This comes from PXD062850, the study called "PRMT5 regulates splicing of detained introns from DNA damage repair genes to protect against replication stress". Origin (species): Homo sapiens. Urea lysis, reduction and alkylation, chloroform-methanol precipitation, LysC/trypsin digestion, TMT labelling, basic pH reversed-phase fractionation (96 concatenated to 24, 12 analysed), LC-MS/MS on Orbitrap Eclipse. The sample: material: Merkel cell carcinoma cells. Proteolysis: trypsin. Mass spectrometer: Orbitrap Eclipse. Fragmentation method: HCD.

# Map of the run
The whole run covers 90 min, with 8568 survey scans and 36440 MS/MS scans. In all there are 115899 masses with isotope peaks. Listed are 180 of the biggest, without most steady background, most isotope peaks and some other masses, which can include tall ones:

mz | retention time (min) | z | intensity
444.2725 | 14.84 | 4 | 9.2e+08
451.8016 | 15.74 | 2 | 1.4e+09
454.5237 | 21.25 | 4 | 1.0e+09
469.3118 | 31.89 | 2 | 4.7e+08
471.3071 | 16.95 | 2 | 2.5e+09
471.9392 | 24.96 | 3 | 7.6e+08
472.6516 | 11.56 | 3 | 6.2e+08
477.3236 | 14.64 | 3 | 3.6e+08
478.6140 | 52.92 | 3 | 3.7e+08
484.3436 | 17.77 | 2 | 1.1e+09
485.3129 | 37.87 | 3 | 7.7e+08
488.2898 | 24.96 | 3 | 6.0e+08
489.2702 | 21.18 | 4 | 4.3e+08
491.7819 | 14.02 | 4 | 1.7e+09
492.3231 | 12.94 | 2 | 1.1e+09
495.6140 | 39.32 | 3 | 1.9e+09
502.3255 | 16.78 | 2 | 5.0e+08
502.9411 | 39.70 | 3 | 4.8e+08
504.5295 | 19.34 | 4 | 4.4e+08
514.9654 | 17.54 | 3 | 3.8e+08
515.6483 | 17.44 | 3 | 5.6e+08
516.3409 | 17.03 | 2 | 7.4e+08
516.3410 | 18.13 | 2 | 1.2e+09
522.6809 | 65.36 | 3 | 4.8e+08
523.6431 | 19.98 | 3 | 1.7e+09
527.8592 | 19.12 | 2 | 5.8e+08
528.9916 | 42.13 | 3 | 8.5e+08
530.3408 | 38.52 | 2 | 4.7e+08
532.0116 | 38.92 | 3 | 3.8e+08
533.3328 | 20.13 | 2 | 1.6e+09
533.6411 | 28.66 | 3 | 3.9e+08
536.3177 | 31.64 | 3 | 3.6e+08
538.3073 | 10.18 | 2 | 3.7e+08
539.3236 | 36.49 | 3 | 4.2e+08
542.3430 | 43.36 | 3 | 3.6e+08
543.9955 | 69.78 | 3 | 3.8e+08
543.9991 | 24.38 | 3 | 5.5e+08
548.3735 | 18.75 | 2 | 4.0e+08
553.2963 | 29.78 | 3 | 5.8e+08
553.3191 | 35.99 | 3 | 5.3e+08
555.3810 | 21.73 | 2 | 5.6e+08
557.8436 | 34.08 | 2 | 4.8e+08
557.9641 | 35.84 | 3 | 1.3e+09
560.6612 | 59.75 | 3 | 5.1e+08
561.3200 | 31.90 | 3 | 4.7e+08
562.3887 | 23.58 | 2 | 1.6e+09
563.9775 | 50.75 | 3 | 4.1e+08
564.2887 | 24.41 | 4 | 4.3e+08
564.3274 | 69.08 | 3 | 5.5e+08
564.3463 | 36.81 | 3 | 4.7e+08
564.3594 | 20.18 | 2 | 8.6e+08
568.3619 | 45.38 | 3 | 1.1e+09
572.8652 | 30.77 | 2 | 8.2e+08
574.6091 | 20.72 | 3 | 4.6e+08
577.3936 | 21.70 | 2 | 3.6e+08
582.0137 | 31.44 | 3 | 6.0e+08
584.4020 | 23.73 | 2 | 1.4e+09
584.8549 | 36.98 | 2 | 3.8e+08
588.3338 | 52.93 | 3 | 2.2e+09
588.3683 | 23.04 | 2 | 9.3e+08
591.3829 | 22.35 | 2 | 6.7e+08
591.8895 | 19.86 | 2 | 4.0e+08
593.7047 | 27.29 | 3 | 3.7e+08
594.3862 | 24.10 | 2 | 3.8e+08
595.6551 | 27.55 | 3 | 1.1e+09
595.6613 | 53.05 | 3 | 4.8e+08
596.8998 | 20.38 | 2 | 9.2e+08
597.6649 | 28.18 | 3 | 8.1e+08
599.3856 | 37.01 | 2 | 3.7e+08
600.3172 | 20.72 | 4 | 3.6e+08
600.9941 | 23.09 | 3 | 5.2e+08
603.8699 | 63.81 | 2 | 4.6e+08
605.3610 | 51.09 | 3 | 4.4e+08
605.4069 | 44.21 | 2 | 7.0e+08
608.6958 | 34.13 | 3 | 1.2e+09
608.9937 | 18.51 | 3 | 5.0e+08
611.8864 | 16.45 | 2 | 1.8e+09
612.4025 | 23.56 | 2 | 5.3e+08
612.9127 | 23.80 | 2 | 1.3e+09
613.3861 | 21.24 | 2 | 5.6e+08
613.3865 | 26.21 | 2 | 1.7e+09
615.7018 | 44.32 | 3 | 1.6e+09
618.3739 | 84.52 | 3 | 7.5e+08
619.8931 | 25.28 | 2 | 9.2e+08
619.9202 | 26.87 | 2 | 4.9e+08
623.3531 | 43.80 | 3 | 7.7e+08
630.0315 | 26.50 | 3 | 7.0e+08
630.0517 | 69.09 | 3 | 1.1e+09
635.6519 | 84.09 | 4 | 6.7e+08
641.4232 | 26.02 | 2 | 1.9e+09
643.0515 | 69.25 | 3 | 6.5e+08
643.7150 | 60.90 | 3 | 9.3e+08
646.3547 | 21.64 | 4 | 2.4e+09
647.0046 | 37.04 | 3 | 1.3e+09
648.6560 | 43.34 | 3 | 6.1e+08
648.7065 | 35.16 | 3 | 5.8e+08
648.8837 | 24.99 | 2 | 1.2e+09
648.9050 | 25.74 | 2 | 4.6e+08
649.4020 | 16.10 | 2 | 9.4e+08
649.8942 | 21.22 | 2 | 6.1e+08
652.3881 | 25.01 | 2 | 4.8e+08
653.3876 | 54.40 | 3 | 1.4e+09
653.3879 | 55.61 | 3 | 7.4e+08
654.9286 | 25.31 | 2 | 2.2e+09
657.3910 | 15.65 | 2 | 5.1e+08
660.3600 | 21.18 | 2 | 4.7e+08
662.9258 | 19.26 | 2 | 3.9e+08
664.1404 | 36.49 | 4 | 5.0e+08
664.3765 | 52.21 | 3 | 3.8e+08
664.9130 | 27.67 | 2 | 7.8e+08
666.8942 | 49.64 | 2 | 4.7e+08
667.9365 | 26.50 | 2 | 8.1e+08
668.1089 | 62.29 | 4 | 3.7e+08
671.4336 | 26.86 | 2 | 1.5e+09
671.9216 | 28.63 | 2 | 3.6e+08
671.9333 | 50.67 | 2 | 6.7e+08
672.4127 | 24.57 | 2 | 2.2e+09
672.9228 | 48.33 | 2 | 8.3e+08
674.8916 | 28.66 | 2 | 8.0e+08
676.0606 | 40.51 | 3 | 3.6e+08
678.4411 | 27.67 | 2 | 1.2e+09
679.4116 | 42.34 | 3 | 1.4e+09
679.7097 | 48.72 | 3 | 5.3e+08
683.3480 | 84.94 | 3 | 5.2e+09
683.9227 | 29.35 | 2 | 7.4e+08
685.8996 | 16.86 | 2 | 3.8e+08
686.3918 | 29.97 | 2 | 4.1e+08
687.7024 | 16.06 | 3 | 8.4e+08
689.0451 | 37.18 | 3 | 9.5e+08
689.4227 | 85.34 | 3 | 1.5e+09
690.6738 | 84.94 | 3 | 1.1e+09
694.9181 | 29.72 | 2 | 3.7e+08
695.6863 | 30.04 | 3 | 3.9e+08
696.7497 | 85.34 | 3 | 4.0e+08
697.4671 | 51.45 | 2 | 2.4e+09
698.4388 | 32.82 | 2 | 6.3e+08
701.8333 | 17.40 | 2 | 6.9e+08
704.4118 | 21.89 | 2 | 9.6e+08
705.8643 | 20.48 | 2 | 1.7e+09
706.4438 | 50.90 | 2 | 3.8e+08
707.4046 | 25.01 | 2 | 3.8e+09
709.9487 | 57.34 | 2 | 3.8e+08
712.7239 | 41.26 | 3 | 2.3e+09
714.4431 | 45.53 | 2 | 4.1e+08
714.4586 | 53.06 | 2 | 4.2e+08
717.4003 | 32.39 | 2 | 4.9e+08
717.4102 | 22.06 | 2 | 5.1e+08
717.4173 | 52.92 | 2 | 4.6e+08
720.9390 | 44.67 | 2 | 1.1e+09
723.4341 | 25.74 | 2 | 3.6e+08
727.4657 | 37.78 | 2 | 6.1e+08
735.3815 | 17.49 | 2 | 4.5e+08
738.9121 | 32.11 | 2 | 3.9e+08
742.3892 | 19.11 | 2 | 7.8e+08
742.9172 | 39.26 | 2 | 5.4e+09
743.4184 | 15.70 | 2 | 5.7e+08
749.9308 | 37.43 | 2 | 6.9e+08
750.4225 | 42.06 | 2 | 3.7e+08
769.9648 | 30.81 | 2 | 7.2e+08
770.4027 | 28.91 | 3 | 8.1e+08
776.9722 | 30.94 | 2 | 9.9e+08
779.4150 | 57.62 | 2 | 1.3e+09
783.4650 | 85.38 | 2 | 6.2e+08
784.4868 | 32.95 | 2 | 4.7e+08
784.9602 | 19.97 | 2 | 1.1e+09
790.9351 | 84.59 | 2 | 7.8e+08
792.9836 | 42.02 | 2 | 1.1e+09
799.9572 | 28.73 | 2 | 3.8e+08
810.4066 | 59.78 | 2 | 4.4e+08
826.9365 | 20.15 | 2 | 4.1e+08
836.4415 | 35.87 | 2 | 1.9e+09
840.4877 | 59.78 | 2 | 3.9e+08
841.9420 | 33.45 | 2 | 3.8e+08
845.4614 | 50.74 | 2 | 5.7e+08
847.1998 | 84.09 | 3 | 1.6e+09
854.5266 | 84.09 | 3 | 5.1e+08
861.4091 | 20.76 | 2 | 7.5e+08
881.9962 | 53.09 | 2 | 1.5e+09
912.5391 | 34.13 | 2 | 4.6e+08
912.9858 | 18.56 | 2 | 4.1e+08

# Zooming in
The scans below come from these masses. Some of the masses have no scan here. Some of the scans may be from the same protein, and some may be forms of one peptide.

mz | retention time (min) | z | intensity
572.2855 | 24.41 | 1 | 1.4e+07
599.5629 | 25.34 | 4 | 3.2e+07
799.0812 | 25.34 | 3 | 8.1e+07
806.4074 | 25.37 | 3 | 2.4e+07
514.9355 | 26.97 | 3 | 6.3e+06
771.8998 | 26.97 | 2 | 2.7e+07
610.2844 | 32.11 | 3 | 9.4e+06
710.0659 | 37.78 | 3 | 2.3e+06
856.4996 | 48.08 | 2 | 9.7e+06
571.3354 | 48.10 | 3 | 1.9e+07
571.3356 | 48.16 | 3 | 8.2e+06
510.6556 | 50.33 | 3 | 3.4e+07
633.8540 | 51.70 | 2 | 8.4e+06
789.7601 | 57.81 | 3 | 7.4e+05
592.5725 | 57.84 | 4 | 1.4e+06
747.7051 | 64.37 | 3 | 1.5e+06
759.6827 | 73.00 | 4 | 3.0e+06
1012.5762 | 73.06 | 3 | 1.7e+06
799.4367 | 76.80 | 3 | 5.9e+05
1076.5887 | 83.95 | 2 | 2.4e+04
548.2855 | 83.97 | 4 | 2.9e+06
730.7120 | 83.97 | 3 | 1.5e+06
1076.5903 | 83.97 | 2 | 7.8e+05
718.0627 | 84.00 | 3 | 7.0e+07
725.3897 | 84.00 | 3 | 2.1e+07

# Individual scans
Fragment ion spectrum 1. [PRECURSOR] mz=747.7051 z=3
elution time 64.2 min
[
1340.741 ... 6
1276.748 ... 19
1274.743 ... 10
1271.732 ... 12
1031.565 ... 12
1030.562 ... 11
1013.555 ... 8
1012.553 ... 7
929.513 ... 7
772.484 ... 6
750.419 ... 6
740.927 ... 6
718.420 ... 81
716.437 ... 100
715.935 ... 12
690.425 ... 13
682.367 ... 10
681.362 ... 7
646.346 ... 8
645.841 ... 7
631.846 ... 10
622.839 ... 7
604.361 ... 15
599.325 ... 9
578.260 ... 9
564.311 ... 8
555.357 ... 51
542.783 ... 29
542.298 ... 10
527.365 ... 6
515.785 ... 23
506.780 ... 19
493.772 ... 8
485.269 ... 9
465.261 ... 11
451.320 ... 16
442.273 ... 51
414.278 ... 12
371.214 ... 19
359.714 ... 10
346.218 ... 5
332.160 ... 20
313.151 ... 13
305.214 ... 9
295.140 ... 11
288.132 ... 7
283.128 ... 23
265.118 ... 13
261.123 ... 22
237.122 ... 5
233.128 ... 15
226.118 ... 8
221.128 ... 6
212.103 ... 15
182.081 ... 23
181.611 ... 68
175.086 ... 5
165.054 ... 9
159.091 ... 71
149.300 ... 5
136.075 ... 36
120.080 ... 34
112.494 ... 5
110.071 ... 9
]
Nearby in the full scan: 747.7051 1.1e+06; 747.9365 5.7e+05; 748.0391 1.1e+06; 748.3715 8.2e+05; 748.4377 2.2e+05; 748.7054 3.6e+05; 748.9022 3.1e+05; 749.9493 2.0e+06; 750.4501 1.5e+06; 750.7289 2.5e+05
Peaks accounted for: [(110.071, "Imm-H"), (120.080, "Imm-F"), (136.075, "Imm-Y"), (159.091, "Imm-W"), (182.081, "y1"), (212.103, "int PN"), (233.128, "int YP-CO"), (261.123, "int YP"), (265.118, "y2-H2O"), (283.128, "y2"), (288.132, "int WT"), (295.140, "int PNT-H2O"), (305.214, "intact tag"), (313.151, "int PNT"), (332.160, "int PYA"), (359.714, "b3^2+"), (414.278, "a1"), (442.273, "b1"), (465.261, "b5^2+"), (506.780, "b6-H2O^2+"), (515.785, "b6^2+"), (527.365, "a2"), (555.357, "b2"), (564.311, "b7^2+"), (645.841, "b8^2+"), (646.346, "b8^2+ M+1"), (681.362, "b9^2+"), (690.425, "a3"), (718.420, "b3"), (929.513, "b5"), (1012.553, "b6-H2O"), (1013.555, "b6-H2O M+1"), (1030.562, "b6"), (1031.565, "b6 M+1")]
Best hit: (tmtpro)-HLYPNTPYAYTFWTY
Posterior probability: 99%

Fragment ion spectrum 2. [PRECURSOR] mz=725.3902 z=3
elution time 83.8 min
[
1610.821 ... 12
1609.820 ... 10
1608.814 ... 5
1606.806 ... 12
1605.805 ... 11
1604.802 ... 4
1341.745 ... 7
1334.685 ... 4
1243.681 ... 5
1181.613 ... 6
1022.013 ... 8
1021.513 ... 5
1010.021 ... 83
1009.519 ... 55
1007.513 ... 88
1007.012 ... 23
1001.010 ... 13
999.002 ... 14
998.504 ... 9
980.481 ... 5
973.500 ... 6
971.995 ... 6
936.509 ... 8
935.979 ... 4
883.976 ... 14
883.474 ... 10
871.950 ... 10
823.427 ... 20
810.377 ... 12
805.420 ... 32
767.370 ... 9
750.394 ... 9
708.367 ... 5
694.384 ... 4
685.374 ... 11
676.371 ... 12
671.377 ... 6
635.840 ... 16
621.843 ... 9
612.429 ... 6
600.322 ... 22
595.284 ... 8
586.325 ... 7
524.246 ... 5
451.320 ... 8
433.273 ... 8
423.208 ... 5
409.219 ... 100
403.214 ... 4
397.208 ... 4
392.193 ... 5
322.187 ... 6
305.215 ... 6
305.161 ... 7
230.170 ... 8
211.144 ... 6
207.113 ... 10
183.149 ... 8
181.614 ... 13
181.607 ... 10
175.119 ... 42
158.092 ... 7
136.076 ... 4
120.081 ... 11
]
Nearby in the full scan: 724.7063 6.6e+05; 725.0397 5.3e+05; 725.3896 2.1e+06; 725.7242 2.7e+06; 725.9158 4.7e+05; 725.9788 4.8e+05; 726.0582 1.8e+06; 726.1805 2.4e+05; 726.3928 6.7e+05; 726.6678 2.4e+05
Peaks accounted for: no ion series assigned
Best hit: not identified

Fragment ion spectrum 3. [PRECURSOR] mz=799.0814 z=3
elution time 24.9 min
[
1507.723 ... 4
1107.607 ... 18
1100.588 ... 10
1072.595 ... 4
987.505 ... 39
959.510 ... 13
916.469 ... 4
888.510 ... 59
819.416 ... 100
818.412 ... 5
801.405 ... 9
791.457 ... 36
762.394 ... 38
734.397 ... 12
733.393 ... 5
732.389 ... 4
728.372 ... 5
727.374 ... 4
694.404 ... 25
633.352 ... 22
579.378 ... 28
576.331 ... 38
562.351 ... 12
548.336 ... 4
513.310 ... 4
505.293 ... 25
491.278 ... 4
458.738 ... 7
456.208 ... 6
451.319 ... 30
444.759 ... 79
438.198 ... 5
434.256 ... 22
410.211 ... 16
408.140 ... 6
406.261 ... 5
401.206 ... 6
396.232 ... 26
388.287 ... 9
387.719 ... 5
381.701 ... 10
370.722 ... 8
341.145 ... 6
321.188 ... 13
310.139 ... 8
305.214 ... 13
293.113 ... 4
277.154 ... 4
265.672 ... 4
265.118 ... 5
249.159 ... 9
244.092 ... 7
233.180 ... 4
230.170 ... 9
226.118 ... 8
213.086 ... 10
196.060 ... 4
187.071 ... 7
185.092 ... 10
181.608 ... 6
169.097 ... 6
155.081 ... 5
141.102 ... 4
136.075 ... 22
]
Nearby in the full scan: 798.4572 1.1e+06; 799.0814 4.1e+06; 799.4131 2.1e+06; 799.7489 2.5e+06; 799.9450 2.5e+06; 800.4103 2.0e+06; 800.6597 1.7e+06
Peaks accounted for: [(136.075, "Imm-Y"), (141.102, "int PA-CO"), (155.081, "int GP"), (169.097, "int PA"), (185.092, "int DP-CO"), (187.071, "int GE"), (213.086, "int DP"), (226.118, "int GPA"), (244.092, "int DQ"), (249.159, "int LY-CO"), (265.118, "int YE-CO"), (277.154, "int LY"), (293.113, "int YE"), (305.214, "intact tag"), (310.139, "int DPP"), (341.145, "int PDQ"), (387.719, "y4-NH3^2+"), (396.232, "y4^2+"), (406.261, "a1"), (408.140, "int YED"), (434.256, "b1"), (438.198, "int PPDQ"), (444.759, "y5^2+"), (451.319, "y1"), (505.293, "b2"), (548.336, "a3"), (562.351, "y2-NH3"), (576.331, "b3"), (579.378, "y2"), (633.352, "b4"), (694.404, "y3"), (734.397, "a5"), (762.394, "b5"), (791.457, "y4"), (801.405, "b6-H2O"), (819.416, "b6"), (888.510, "y5"), (916.469, "b7"), (959.510, "a8"), (987.505, "b8"), (1072.595, "a9"), (1100.588, "b9"), (1507.723, "b12")]
Best hit: (tmtpro)-EAAGEGPALYEDPPDQK(tmtpro)
Posterior probability: 99%

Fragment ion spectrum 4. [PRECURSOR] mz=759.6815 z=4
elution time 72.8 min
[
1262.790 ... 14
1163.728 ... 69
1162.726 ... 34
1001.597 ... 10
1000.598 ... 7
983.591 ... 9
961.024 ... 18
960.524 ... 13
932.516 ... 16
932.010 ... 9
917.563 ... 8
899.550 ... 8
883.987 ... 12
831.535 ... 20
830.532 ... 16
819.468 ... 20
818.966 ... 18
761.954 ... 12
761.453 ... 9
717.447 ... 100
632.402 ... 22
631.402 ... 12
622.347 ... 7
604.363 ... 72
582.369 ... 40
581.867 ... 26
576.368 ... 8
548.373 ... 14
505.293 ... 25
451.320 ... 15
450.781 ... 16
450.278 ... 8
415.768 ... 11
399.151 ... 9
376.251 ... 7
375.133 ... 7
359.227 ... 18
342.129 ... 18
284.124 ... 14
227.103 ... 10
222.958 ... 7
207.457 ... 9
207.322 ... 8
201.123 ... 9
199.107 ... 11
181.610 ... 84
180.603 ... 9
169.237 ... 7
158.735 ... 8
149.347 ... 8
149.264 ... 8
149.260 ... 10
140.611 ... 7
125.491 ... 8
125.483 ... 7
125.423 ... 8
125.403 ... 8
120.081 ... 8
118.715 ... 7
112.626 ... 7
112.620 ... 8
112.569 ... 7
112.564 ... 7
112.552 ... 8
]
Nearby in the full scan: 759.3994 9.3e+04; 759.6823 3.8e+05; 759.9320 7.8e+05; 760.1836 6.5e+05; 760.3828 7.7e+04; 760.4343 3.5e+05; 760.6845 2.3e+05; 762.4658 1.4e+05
Peaks accounted for: [(120.081, "Imm-F"), (284.124, "int GPE"), (342.129, "int PED"), (375.133, "int DC(cam)V"), (376.251, "b1"), (399.151, "int GPED"), (451.320, "y1"), (505.293, "b2"), (548.373, "y2"), (576.368, "a3"), (581.867, "y7^2+"), (604.363, "b3"), (631.402, "y8^2+"), (717.447, "b4"), (830.532, "b5"), (899.550, "b6-H2O"), (917.563, "b6"), (1000.598, "b7-H2O"), (1162.726, "y7")]
Best hit: (tmtpro)-AEVLISTVGPEDC(cam)VVPFLTRPK(tmtpro)
Posterior probability: 90%

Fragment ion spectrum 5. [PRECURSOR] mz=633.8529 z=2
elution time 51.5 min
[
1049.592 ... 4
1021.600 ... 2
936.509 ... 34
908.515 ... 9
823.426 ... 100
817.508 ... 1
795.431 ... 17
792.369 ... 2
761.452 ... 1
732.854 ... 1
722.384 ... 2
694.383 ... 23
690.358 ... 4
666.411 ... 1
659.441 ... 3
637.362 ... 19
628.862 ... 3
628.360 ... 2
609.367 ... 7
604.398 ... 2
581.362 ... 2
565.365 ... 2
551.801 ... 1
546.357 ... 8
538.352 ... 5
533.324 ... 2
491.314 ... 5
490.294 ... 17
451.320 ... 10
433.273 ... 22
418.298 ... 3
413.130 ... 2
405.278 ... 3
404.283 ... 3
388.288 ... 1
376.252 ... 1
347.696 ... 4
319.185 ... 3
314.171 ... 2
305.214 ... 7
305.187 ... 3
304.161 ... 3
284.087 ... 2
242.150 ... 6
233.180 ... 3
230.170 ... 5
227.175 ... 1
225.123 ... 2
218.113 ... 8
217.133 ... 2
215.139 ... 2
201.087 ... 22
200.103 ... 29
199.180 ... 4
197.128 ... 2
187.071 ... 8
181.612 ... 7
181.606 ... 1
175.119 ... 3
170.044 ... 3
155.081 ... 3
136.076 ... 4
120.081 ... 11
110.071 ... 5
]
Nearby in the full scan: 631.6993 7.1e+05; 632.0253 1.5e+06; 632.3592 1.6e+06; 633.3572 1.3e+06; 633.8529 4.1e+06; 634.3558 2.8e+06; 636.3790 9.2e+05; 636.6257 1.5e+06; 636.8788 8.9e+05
Peaks accounted for: [(120.081, "Imm-F"), (187.071, "int GE"), (199.180, "int LL-CO"), (200.103, "y2-H2O"), (201.087, "y2-NH3"), (218.113, "y2"), (227.175, "int LL"), (242.150, "int LQ"), (305.214, "intact tag"), (314.171, "y3-NH3"), (405.278, "a1"), (433.273, "b1"), (490.294, "b2"), (609.367, "a3"), (637.362, "b3"), (694.383, "b4"), (795.431, "a5"), (823.426, "b5"), (908.515, "a6"), (936.509, "b6"), (1021.600, "a7"), (1049.592, "b7")]
Best hit: (tmtpro)-QGFGELLQA
Posterior probability: 99%

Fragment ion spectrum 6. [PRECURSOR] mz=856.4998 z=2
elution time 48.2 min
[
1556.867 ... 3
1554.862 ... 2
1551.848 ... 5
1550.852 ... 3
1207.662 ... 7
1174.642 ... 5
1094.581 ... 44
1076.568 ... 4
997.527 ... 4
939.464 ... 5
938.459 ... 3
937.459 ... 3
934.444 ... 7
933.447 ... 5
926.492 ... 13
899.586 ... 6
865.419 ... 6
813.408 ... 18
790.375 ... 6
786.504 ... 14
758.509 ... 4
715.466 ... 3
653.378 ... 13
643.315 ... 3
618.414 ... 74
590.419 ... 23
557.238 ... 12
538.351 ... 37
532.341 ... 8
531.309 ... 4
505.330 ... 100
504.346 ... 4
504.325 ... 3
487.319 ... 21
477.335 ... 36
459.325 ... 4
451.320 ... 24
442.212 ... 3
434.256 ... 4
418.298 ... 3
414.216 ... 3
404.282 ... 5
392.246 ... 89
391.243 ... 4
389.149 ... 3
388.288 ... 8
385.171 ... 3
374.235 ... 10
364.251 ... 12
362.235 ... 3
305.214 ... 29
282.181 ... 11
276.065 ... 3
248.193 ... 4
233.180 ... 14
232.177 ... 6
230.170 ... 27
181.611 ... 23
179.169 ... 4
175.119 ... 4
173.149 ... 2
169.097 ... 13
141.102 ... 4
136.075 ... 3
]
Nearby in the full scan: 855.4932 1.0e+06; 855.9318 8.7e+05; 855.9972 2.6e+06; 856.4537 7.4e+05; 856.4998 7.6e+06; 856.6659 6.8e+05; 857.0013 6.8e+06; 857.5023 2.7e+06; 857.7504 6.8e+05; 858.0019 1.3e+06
Peaks accounted for: [(141.102, "int PA-CO"), (169.097, "int PA"), (276.065, "int C(cam)D"), (282.181, "int LPA"), (305.214, "intact tag"), (364.251, "a1"), (389.149, "int LC(cam)D"), (392.246, "b1"), (442.212, "int PALC(cam)"), (451.320, "y1"), (477.335, "a2"), (487.319, "b2-H2O"), (505.330, "b2"), (538.351, "y2"), (557.238, "int PALC(cam)D"), (590.419, "a3"), (618.414, "b3"), (653.378, "y3"), (715.466, "b4"), (758.509, "a5"), (786.504, "b5"), (813.408, "y4"), (899.586, "b6"), (926.492, "y5"), (997.527, "y6"), (1076.568, "y7-H2O"), (1094.581, "y7"), (1174.642, "b8"), (1207.662, "y8")]
Best hit: (tmtpro)-SLLPALC(cam)DSK(tmtpro)
Posterior probability: 99%

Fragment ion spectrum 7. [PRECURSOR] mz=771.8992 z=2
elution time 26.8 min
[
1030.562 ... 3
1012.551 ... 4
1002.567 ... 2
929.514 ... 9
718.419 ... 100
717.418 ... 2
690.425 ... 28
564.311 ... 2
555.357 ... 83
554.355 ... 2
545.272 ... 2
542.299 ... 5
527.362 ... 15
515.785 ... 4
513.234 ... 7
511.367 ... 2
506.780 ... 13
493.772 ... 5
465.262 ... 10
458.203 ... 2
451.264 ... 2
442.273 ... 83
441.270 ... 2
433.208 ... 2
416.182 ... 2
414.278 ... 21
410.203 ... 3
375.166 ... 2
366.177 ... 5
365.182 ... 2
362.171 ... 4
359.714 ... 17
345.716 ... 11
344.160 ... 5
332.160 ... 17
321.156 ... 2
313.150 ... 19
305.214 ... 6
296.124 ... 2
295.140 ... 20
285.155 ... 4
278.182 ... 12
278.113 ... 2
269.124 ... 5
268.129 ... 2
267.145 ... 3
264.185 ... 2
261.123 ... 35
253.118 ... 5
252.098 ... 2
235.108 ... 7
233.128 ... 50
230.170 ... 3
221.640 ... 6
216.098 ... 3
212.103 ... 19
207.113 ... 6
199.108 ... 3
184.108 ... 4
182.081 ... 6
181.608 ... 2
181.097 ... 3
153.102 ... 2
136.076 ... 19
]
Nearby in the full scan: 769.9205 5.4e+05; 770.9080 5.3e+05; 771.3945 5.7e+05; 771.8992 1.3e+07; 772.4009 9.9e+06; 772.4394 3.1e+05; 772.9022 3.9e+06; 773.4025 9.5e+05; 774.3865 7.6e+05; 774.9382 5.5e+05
Compared with scan 1, the neutral mass is about 698.31 Da lighter. Recurring here: scan 1's b2, b3, b5, b5^2+, b6, b6^2+, b7^2+ and y1.
Peaks accounted for: [(136.076, "Imm-Y"), (181.097, "int TP-H2O"), (182.081, "y1"), (184.108, "int PN-CO"), (199.108, "int TP"), (212.103, "int PN"), (216.098, "int NT"), (233.128, "int YP-CO"), (235.108, "y2-H2O"), (253.118, "y2"), (261.123, "int YP"), (295.140, "int PNT-H2O"), (305.214, "intact tag"), (313.150, "int PNT"), (332.160, "int PYA"), (344.160, "int TPY-H2O"), (362.171, "int TPY"), (375.166, "int YPN"), (410.203, "int PNTP"), (414.278, "a1"), (416.182, "y3"), (433.208, "int TPYA"), (442.273, "b1"), (465.262, "b5^2+"), (506.780, "b6-H2O^2+"), (513.234, "y4"), (515.785, "b6^2+"), (527.362, "a2"), (555.357, "b2"), (564.311, "b7^2+"), (690.425, "a3"), (718.419, "b3"), (929.514, "b5"), (1002.567, "a6"), (1012.551, "b6-H2O"), (1030.562, "b6")]
Best hit: (tmtpro)-HLYPNTPYAY
Posterior probability: 99%

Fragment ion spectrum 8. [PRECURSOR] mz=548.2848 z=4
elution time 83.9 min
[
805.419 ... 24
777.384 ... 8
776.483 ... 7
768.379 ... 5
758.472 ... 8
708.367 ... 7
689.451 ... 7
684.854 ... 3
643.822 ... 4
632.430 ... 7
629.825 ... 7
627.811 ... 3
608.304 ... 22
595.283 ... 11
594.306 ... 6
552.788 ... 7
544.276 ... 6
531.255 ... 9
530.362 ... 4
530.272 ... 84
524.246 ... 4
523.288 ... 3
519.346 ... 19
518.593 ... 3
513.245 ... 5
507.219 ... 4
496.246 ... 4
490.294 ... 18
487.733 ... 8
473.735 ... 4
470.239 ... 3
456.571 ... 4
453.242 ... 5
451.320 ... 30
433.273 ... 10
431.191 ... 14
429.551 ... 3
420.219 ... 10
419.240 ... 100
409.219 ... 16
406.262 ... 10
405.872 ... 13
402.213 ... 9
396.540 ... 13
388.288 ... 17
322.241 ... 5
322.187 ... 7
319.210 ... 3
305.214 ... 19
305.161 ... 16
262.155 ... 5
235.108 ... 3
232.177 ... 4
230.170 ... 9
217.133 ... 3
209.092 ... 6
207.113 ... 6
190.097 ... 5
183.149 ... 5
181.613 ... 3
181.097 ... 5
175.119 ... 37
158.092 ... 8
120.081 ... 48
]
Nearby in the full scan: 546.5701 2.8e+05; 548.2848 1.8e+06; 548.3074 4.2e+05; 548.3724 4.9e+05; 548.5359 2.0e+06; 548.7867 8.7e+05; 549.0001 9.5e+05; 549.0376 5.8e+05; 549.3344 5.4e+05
Peaks accounted for: [(120.081, "Imm-F"), (158.092, "y1-NH3"), (175.119, "y1"), (305.161, "y2-NH3"), (305.214, "intact tag"), (322.187, "y2"), (409.219, "y3"), (433.273, "b1"), (490.294, "b2"), (507.219, "y4-NH3"), (524.246, "y4"), (595.283, "y5"), (708.367, "y6"), (768.379, "y14-H2O^2+"), (777.384, "y14^2+"), (805.419, "y7")]
Best hit: (tmtpro)-QGFGELLQAVPLADSFR plus a calcium ion in place of two protons (+37.947 Da), site not determined
Posterior probability: 90%

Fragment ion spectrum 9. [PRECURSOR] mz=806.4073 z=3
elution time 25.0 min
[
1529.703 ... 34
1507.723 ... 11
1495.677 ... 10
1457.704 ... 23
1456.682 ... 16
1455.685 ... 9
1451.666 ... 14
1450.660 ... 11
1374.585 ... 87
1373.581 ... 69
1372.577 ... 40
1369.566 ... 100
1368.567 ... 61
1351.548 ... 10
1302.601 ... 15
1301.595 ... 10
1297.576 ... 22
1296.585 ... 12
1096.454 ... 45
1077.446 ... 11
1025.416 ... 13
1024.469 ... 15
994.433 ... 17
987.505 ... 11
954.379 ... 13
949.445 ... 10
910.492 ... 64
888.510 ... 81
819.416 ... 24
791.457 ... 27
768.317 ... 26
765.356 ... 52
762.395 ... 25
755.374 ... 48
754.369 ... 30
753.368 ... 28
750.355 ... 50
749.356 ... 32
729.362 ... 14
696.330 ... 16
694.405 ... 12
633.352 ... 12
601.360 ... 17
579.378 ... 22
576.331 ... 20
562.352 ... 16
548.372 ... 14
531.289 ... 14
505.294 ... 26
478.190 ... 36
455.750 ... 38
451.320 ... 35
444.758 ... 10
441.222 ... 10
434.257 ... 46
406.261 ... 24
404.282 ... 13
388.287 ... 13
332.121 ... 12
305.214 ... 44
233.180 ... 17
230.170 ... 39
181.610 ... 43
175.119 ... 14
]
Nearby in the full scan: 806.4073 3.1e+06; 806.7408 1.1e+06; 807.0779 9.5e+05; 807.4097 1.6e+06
Relative to scan 3, the neutral mass is about 21.98 Da heavier. Recurring here: scan 3's b6, b8, y1, y2, y3, y4, y5 and y5^2+. Shifted by that mass: scan 3's b12 to 1529.703.
Peaks accounted for: [(305.214, "intact tag"), (406.261, "a1"), (434.257, "b1"), (444.758, "y5^2+"), (451.320, "y1"), (505.294, "b2"), (562.352, "y2-NH3"), (576.331, "b3"), (579.378, "y2"), (633.352, "b4"), (694.405, "y3"), (762.395, "b5"), (791.457, "y4"), (819.416, "b6"), (888.510, "y5"), (987.505, "b8"), (1529.703, "b12")]
Best hit: (tmtpro)-EAAGEGPALYEDPPDQK(tmtpro) and a sodium ion in place of a proton (+21.982 Da), position not fixed by the fragments
Posterior probability: 90%

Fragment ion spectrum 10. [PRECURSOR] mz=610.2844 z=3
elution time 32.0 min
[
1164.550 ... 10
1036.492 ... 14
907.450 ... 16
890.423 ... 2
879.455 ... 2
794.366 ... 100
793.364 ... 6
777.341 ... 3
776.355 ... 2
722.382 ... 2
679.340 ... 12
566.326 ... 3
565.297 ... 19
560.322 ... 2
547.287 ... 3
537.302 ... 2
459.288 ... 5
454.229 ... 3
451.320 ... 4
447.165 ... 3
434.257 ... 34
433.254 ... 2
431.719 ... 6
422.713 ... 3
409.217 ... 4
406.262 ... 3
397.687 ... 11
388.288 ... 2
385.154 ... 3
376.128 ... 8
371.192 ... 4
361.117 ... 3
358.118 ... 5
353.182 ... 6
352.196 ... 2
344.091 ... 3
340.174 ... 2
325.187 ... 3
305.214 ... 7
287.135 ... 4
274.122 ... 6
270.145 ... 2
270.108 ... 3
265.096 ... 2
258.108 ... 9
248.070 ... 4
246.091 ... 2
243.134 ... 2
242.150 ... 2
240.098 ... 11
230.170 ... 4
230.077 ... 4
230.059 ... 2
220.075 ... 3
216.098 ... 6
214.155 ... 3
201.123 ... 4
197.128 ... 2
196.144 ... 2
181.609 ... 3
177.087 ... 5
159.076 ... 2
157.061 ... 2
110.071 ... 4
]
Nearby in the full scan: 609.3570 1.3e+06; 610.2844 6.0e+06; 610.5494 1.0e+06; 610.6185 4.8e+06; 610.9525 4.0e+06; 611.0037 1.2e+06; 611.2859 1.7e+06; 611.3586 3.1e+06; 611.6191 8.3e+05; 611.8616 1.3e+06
Peaks accounted for: [(159.076, "y2-H2O"), (177.087, "y2"), (214.155, "int QI-CO"), (216.098, "int SQ"), (220.075, "int C(cam)S-CO"), (230.059, "int C(cam)S-H2O"), (230.077, "int ND"), (240.098, "int EQ-H2O"), (242.150, "int QI"), (243.134, "int IE"), (246.091, "int MN"), (248.070, "int C(cam)S"), (258.108, "int EQ"), (274.122, "int IC(cam)"), (287.135, "y3-H2O"), (305.214, "intact tag"), (353.182, "int IEQ-H2O"), (358.118, "int C(cam)SQ-H2O"), (361.117, "int MND"), (371.192, "int IEQ"), (376.128, "int C(cam)SQ"), (406.262, "a1"), (434.257, "b1"), (447.165, "int C(cam)SQA"), (537.302, "a2"), (547.287, "b2-H2O"), (565.297, "b2"), (679.340, "b3"), (776.355, "b4-H2O"), (777.341, "b4-NH3"), (794.366, "b4"), (879.455, "a5"), (890.423, "b5-NH3"), (907.450, "b5"), (1036.492, "b6"), (1164.550, "b7")]
Best hit: (tmtpro)-EMNDIEQIC(cam)SQAS
Posterior probability: 99%

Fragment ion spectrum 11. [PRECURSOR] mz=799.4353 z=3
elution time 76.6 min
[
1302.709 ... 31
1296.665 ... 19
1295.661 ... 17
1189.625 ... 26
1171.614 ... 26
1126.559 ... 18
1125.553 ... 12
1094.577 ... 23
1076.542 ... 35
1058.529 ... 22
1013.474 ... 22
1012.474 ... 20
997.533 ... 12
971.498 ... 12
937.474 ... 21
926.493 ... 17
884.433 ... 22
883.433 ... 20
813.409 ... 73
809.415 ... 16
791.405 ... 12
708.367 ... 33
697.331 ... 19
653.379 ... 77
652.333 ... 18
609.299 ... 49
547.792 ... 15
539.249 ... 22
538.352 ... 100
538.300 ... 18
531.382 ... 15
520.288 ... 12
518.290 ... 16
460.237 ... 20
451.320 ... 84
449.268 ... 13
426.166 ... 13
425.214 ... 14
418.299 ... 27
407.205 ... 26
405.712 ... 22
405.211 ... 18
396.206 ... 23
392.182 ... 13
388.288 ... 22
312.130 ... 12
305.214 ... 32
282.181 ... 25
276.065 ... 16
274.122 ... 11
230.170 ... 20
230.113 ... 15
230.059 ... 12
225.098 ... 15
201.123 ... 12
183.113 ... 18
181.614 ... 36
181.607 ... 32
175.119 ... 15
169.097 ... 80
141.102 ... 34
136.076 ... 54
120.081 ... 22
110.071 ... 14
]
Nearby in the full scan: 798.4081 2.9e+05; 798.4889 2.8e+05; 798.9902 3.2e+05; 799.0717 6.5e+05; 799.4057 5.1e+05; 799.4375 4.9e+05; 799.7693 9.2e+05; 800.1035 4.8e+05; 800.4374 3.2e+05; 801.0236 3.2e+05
Against scan 6, the neutral mass is about 684.30 Da heavier. The peaks in common include that scan's y1, y2, y3, y4, y5, y6 and y7. Moved by the same mass: that scan's b1 to 1076.542 (b9 here), b2 to 1189.625 (b10 here), b3 to 1302.709 (b11 here).
Peaks accounted for: [(110.071, "Imm-H"), (120.081, "Imm-F"), (136.076, "Imm-Y"), (141.102, "int PA-CO"), (169.097, "int PA"), (201.123, "a2"), (225.098, "int SH"), (274.122, "int LC(cam)"), (276.065, "int C(cam)D"), (282.181, "int LPA"), (305.214, "intact tag"), (312.130, "int SHS"), (392.182, "b3"), (407.205, "y4^2+"), (425.214, "int LSHS"), (426.166, "int DYF"), (451.320, "y1"), (538.352, "y2"), (539.249, "b4"), (547.792, "y7^2+"), (652.333, "b5"), (653.379, "y3"), (813.409, "y4"), (926.493, "y5"), (971.498, "b8-H2O"), (997.533, "y6"), (1058.529, "b9-H2O"), (1076.542, "b9"), (1094.577, "y7"), (1171.614, "b10-H2O"), (1189.625, "b10"), (1302.709, "b11")]
Best hit: LDYFLLSHSLLPALC(cam)DSK(tmtpro)
Posterior probability: 99%

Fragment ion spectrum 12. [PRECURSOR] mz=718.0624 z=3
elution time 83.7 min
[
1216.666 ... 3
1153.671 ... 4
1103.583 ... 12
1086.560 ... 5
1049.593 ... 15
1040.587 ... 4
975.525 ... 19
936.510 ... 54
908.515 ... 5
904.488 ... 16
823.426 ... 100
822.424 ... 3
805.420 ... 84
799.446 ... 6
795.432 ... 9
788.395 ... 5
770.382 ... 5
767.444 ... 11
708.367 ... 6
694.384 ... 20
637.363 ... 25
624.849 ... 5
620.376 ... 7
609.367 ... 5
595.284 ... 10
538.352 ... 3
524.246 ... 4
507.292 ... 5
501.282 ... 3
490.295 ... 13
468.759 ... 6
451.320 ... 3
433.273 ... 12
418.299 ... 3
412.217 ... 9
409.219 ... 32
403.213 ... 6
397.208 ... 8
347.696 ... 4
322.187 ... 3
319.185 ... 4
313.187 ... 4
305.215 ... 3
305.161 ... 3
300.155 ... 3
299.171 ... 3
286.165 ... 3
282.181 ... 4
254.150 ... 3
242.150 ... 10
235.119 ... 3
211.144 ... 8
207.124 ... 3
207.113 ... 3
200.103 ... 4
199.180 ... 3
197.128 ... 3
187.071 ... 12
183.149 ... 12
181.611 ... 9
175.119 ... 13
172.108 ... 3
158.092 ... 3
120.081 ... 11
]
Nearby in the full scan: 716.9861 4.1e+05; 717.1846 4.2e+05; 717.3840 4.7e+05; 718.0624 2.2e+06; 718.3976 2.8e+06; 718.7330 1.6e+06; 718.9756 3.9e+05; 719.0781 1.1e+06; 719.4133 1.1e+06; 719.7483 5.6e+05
Compared with scan 8, the neutral mass is about 37.94 Da lighter. Shared peaks include scan 8's b2, y1, y2, y3, y4, y5, y6 and y7.
Peaks accounted for: [(120.081, "Imm-F"), (158.092, "y1-NH3"), (172.108, "int QA-CO"), (175.119, "y1"), (183.149, "int PL-CO"), (187.071, "int GE"), (197.128, "int VP"), (200.103, "int QA"), (211.144, "int PL"), (242.150, "int LQ"), (282.181, "int PLA"), (299.171, "int QAV"), (300.155, "int GEL"), (305.161, "y2-NH3"), (305.215, "intact tag"), (313.187, "int LQA"), (322.187, "y2"), (397.208, "int PLAD"), (403.213, "y7^2+"), (409.219, "y3"), (433.273, "b1"), (490.295, "b2"), (524.246, "y4"), (595.284, "y5"), (609.367, "a3"), (637.363, "b3"), (694.384, "b4"), (708.367, "y6"), (788.395, "y7-NH3"), (795.432, "a5"), (805.420, "y7"), (823.426, "b5"), (904.488, "y8"), (908.515, "a6"), (936.510, "b6"), (975.525, "y9"), (1049.593, "b7"), (1086.560, "y10-NH3"), (1103.583, "y10"), (1216.666, "y11")]
Best hit: (tmtpro)-QGFGELLQAVPLADSFR
Posterior probability: 99%

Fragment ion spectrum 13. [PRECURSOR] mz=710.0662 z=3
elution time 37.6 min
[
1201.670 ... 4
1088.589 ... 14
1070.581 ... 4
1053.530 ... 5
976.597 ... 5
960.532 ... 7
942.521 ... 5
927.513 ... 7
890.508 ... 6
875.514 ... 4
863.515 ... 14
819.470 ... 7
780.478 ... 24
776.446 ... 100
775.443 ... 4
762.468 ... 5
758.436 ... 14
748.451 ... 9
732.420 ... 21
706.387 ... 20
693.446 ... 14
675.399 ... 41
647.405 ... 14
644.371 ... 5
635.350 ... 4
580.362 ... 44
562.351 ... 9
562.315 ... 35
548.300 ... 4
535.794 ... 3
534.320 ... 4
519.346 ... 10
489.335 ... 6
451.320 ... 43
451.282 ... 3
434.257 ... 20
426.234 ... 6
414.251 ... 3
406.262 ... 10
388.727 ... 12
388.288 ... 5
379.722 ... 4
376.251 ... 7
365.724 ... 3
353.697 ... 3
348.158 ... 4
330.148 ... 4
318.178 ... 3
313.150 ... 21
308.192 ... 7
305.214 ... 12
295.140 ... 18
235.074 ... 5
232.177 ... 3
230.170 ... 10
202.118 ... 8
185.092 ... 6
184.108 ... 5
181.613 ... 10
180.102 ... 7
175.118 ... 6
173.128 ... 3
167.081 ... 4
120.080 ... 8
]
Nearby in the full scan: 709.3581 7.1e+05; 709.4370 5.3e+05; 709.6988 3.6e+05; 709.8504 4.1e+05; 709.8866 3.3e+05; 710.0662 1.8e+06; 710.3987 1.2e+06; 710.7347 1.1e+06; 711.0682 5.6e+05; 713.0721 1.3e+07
Peaks accounted for: [(167.081, "int PS-H2O"), (185.092, "int PS"), (235.074, "int M(ox)S"), (295.140, "int PSQ-H2O"), (305.214, "intact tag"), (313.150, "int PSQ"), (330.148, "int IM(ox)S-H2O"), (348.158, "int IM(ox)S"), (406.262, "a1"), (426.234, "int PSQI"), (434.257, "b1"), (451.320, "y1"), (534.320, "a2"), (562.315, "b2"), (562.351, "y2-H2O"), (580.362, "y2"), (647.405, "a3"), (675.399, "b3"), (693.446, "y3"), (748.451, "a4"), (758.436, "b4-H2O"), (762.468, "y4-H2O"), (776.446, "b4"), (780.478, "y4"), (863.515, "y5-CH4SO"), (927.513, "y5"), (942.521, "b6-H2O"), (960.532, "b6"), (976.597, "y6-CH4SO"), (1070.581, "b7-H2O"), (1088.589, "b7"), (1201.670, "b8")]
Best hit: (tmtpro)-EQLTPSQIM(ox)SLEK(tmtpro)
Posterior probability: 99%

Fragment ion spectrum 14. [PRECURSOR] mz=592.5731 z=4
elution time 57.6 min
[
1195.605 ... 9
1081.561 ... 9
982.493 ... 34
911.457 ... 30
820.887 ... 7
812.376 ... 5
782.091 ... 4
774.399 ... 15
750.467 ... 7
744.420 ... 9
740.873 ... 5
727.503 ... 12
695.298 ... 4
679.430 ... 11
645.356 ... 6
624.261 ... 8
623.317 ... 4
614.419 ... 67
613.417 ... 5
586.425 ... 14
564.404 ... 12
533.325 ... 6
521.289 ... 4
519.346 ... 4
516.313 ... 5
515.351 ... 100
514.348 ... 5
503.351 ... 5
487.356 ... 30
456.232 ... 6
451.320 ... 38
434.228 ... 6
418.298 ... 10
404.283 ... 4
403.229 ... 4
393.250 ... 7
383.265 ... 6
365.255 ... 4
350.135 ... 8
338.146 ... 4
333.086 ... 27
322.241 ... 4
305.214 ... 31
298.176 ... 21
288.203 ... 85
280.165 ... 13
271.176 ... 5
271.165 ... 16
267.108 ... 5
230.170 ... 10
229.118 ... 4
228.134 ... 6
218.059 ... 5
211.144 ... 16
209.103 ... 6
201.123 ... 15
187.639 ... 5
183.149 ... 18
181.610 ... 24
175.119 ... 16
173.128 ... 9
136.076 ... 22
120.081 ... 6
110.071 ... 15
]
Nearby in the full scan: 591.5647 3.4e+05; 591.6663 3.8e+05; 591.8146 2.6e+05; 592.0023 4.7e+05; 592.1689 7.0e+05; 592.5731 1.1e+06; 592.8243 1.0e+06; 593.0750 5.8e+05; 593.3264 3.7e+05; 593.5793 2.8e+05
Peaks accounted for: [(110.071, "Imm-H"), (175.119, "y1"), (201.123, "int DL-CO"), (209.103, "int AH"), (218.059, "int C(cam)G"), (228.134, "int LN"), (229.118, "int DL"), (267.108, "int HE"), (271.176, "y2-NH3"), (288.203, "y2"), (305.214, "intact tag"), (333.086, "int C(cam)GD"), (338.146, "int AHE"), (403.229, "y3"), (456.232, "y7^2+"), (487.356, "a2"), (515.351, "b2"), (516.313, "y4"), (586.425, "a3"), (614.419, "b3"), (645.356, "y5"), (727.503, "b4"), (740.873, "y13^2+"), (774.399, "y6"), (812.376, "y14-NH3^2+"), (820.887, "y14^2+"), (911.457, "y7"), (982.493, "y8"), (1081.561, "y9"), (1195.605, "y10")]
Best hit: (tmtpro)-PLVLC(cam)GDLNVAHEEIDLR
Posterior probability: 99%

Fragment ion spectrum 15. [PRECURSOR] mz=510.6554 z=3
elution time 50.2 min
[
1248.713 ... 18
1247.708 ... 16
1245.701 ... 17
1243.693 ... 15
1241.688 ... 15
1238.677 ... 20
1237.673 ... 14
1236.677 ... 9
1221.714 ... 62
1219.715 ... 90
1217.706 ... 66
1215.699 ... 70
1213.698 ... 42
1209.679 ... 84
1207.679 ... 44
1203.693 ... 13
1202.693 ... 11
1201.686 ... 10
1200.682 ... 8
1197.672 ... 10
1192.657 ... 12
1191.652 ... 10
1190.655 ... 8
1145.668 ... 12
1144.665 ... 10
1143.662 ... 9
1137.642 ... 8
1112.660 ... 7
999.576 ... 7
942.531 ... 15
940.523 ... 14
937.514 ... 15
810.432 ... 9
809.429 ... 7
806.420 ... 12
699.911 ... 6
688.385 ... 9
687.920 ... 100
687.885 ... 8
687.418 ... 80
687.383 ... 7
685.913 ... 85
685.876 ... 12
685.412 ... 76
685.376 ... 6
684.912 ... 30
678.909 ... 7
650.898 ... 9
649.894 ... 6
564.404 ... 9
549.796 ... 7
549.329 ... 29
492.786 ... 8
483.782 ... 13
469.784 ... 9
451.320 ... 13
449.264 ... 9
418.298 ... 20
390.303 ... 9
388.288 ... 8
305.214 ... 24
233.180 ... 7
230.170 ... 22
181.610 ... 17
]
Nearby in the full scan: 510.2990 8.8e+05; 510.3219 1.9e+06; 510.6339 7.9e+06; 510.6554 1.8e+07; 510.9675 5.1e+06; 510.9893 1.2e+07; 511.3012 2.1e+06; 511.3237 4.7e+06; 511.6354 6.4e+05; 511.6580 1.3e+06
Peaks accounted for: no ion series assigned
Best hit: none found

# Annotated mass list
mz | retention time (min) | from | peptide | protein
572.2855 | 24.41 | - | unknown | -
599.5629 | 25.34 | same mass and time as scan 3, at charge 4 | (tmtpro)-EAAGEGPALYEDPPDQK(tmtpro) | APEX1
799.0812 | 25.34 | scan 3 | (tmtpro)-EAAGEGPALYEDPPDQK(tmtpro) | APEX1
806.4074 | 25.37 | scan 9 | (tmtpro)-EAAGEGPALYEDPPDQK(tmtpro) with a sodium ion in place of a proton (+21.982 Da) (unlocalised) | APEX1
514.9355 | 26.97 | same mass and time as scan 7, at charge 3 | (tmtpro)-HLYPNTPYAY | APEX1
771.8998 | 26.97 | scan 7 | (tmtpro)-HLYPNTPYAY | APEX1
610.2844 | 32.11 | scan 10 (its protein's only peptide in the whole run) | (tmtpro)-EMNDIEQIC(cam)SQAS | XPNPEP3 (rests on one peptide)
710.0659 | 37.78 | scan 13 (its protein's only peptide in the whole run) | (tmtpro)-EQLTPSQIM(ox)SLEK(tmtpro) | TFAM (rests on one peptide)
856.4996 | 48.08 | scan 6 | (tmtpro)-SLLPALC(cam)DSK(tmtpro) | APEX1
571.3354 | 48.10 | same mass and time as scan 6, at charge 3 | (tmtpro)-SLLPALC(cam)DSK(tmtpro) | APEX1
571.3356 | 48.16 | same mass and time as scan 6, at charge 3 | (tmtpro)-SLLPALC(cam)DSK(tmtpro) | APEX1
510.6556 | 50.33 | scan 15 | unknown | -
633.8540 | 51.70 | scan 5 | (tmtpro)-QGFGELLQA | APEX1
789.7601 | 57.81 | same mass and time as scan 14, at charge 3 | (tmtpro)-PLVLC(cam)GDLNVAHEEIDLR | APEX1
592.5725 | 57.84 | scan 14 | (tmtpro)-PLVLC(cam)GDLNVAHEEIDLR | APEX1
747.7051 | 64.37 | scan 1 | (tmtpro)-HLYPNTPYAYTFWTY | APEX1
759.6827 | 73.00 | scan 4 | (tmtpro)-AEVLISTVGPEDC(cam)VVPFLTRPK(tmtpro) | MARS1
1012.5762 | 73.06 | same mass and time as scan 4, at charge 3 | (tmtpro)-AEVLISTVGPEDC(cam)VVPFLTRPK(tmtpro) | MARS1
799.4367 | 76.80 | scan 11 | LDYFLLSHSLLPALC(cam)DSK(tmtpro) | APEX1
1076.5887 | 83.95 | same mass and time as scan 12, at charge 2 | (tmtpro)-QGFGELLQAVPLADSFR | APEX1
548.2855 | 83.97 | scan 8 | (tmtpro)-QGFGELLQAVPLADSFR with a calcium ion in place of two protons (+37.947 Da); the site is not settled | APEX1
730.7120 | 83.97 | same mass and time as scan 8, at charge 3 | (tmtpro)-QGFGELLQAVPLADSFR + a calcium ion in place of two protons (+37.947 Da) (site open) | APEX1
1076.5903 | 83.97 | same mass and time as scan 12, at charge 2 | (tmtpro)-QGFGELLQAVPLADSFR | APEX1
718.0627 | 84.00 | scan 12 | (tmtpro)-QGFGELLQAVPLADSFR | APEX1
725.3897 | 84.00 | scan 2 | unknown | -

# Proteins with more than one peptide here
- Scans 1, 3, 5, 6, 7, 8, 9, 11, 12 and 14: 8 peptides of DNA repair nuclease/redox regulator APEX1 (APEX1, P27695). These scans cover residues 36-52, 204-221, 238-269 and 282-299 of its 318 residues.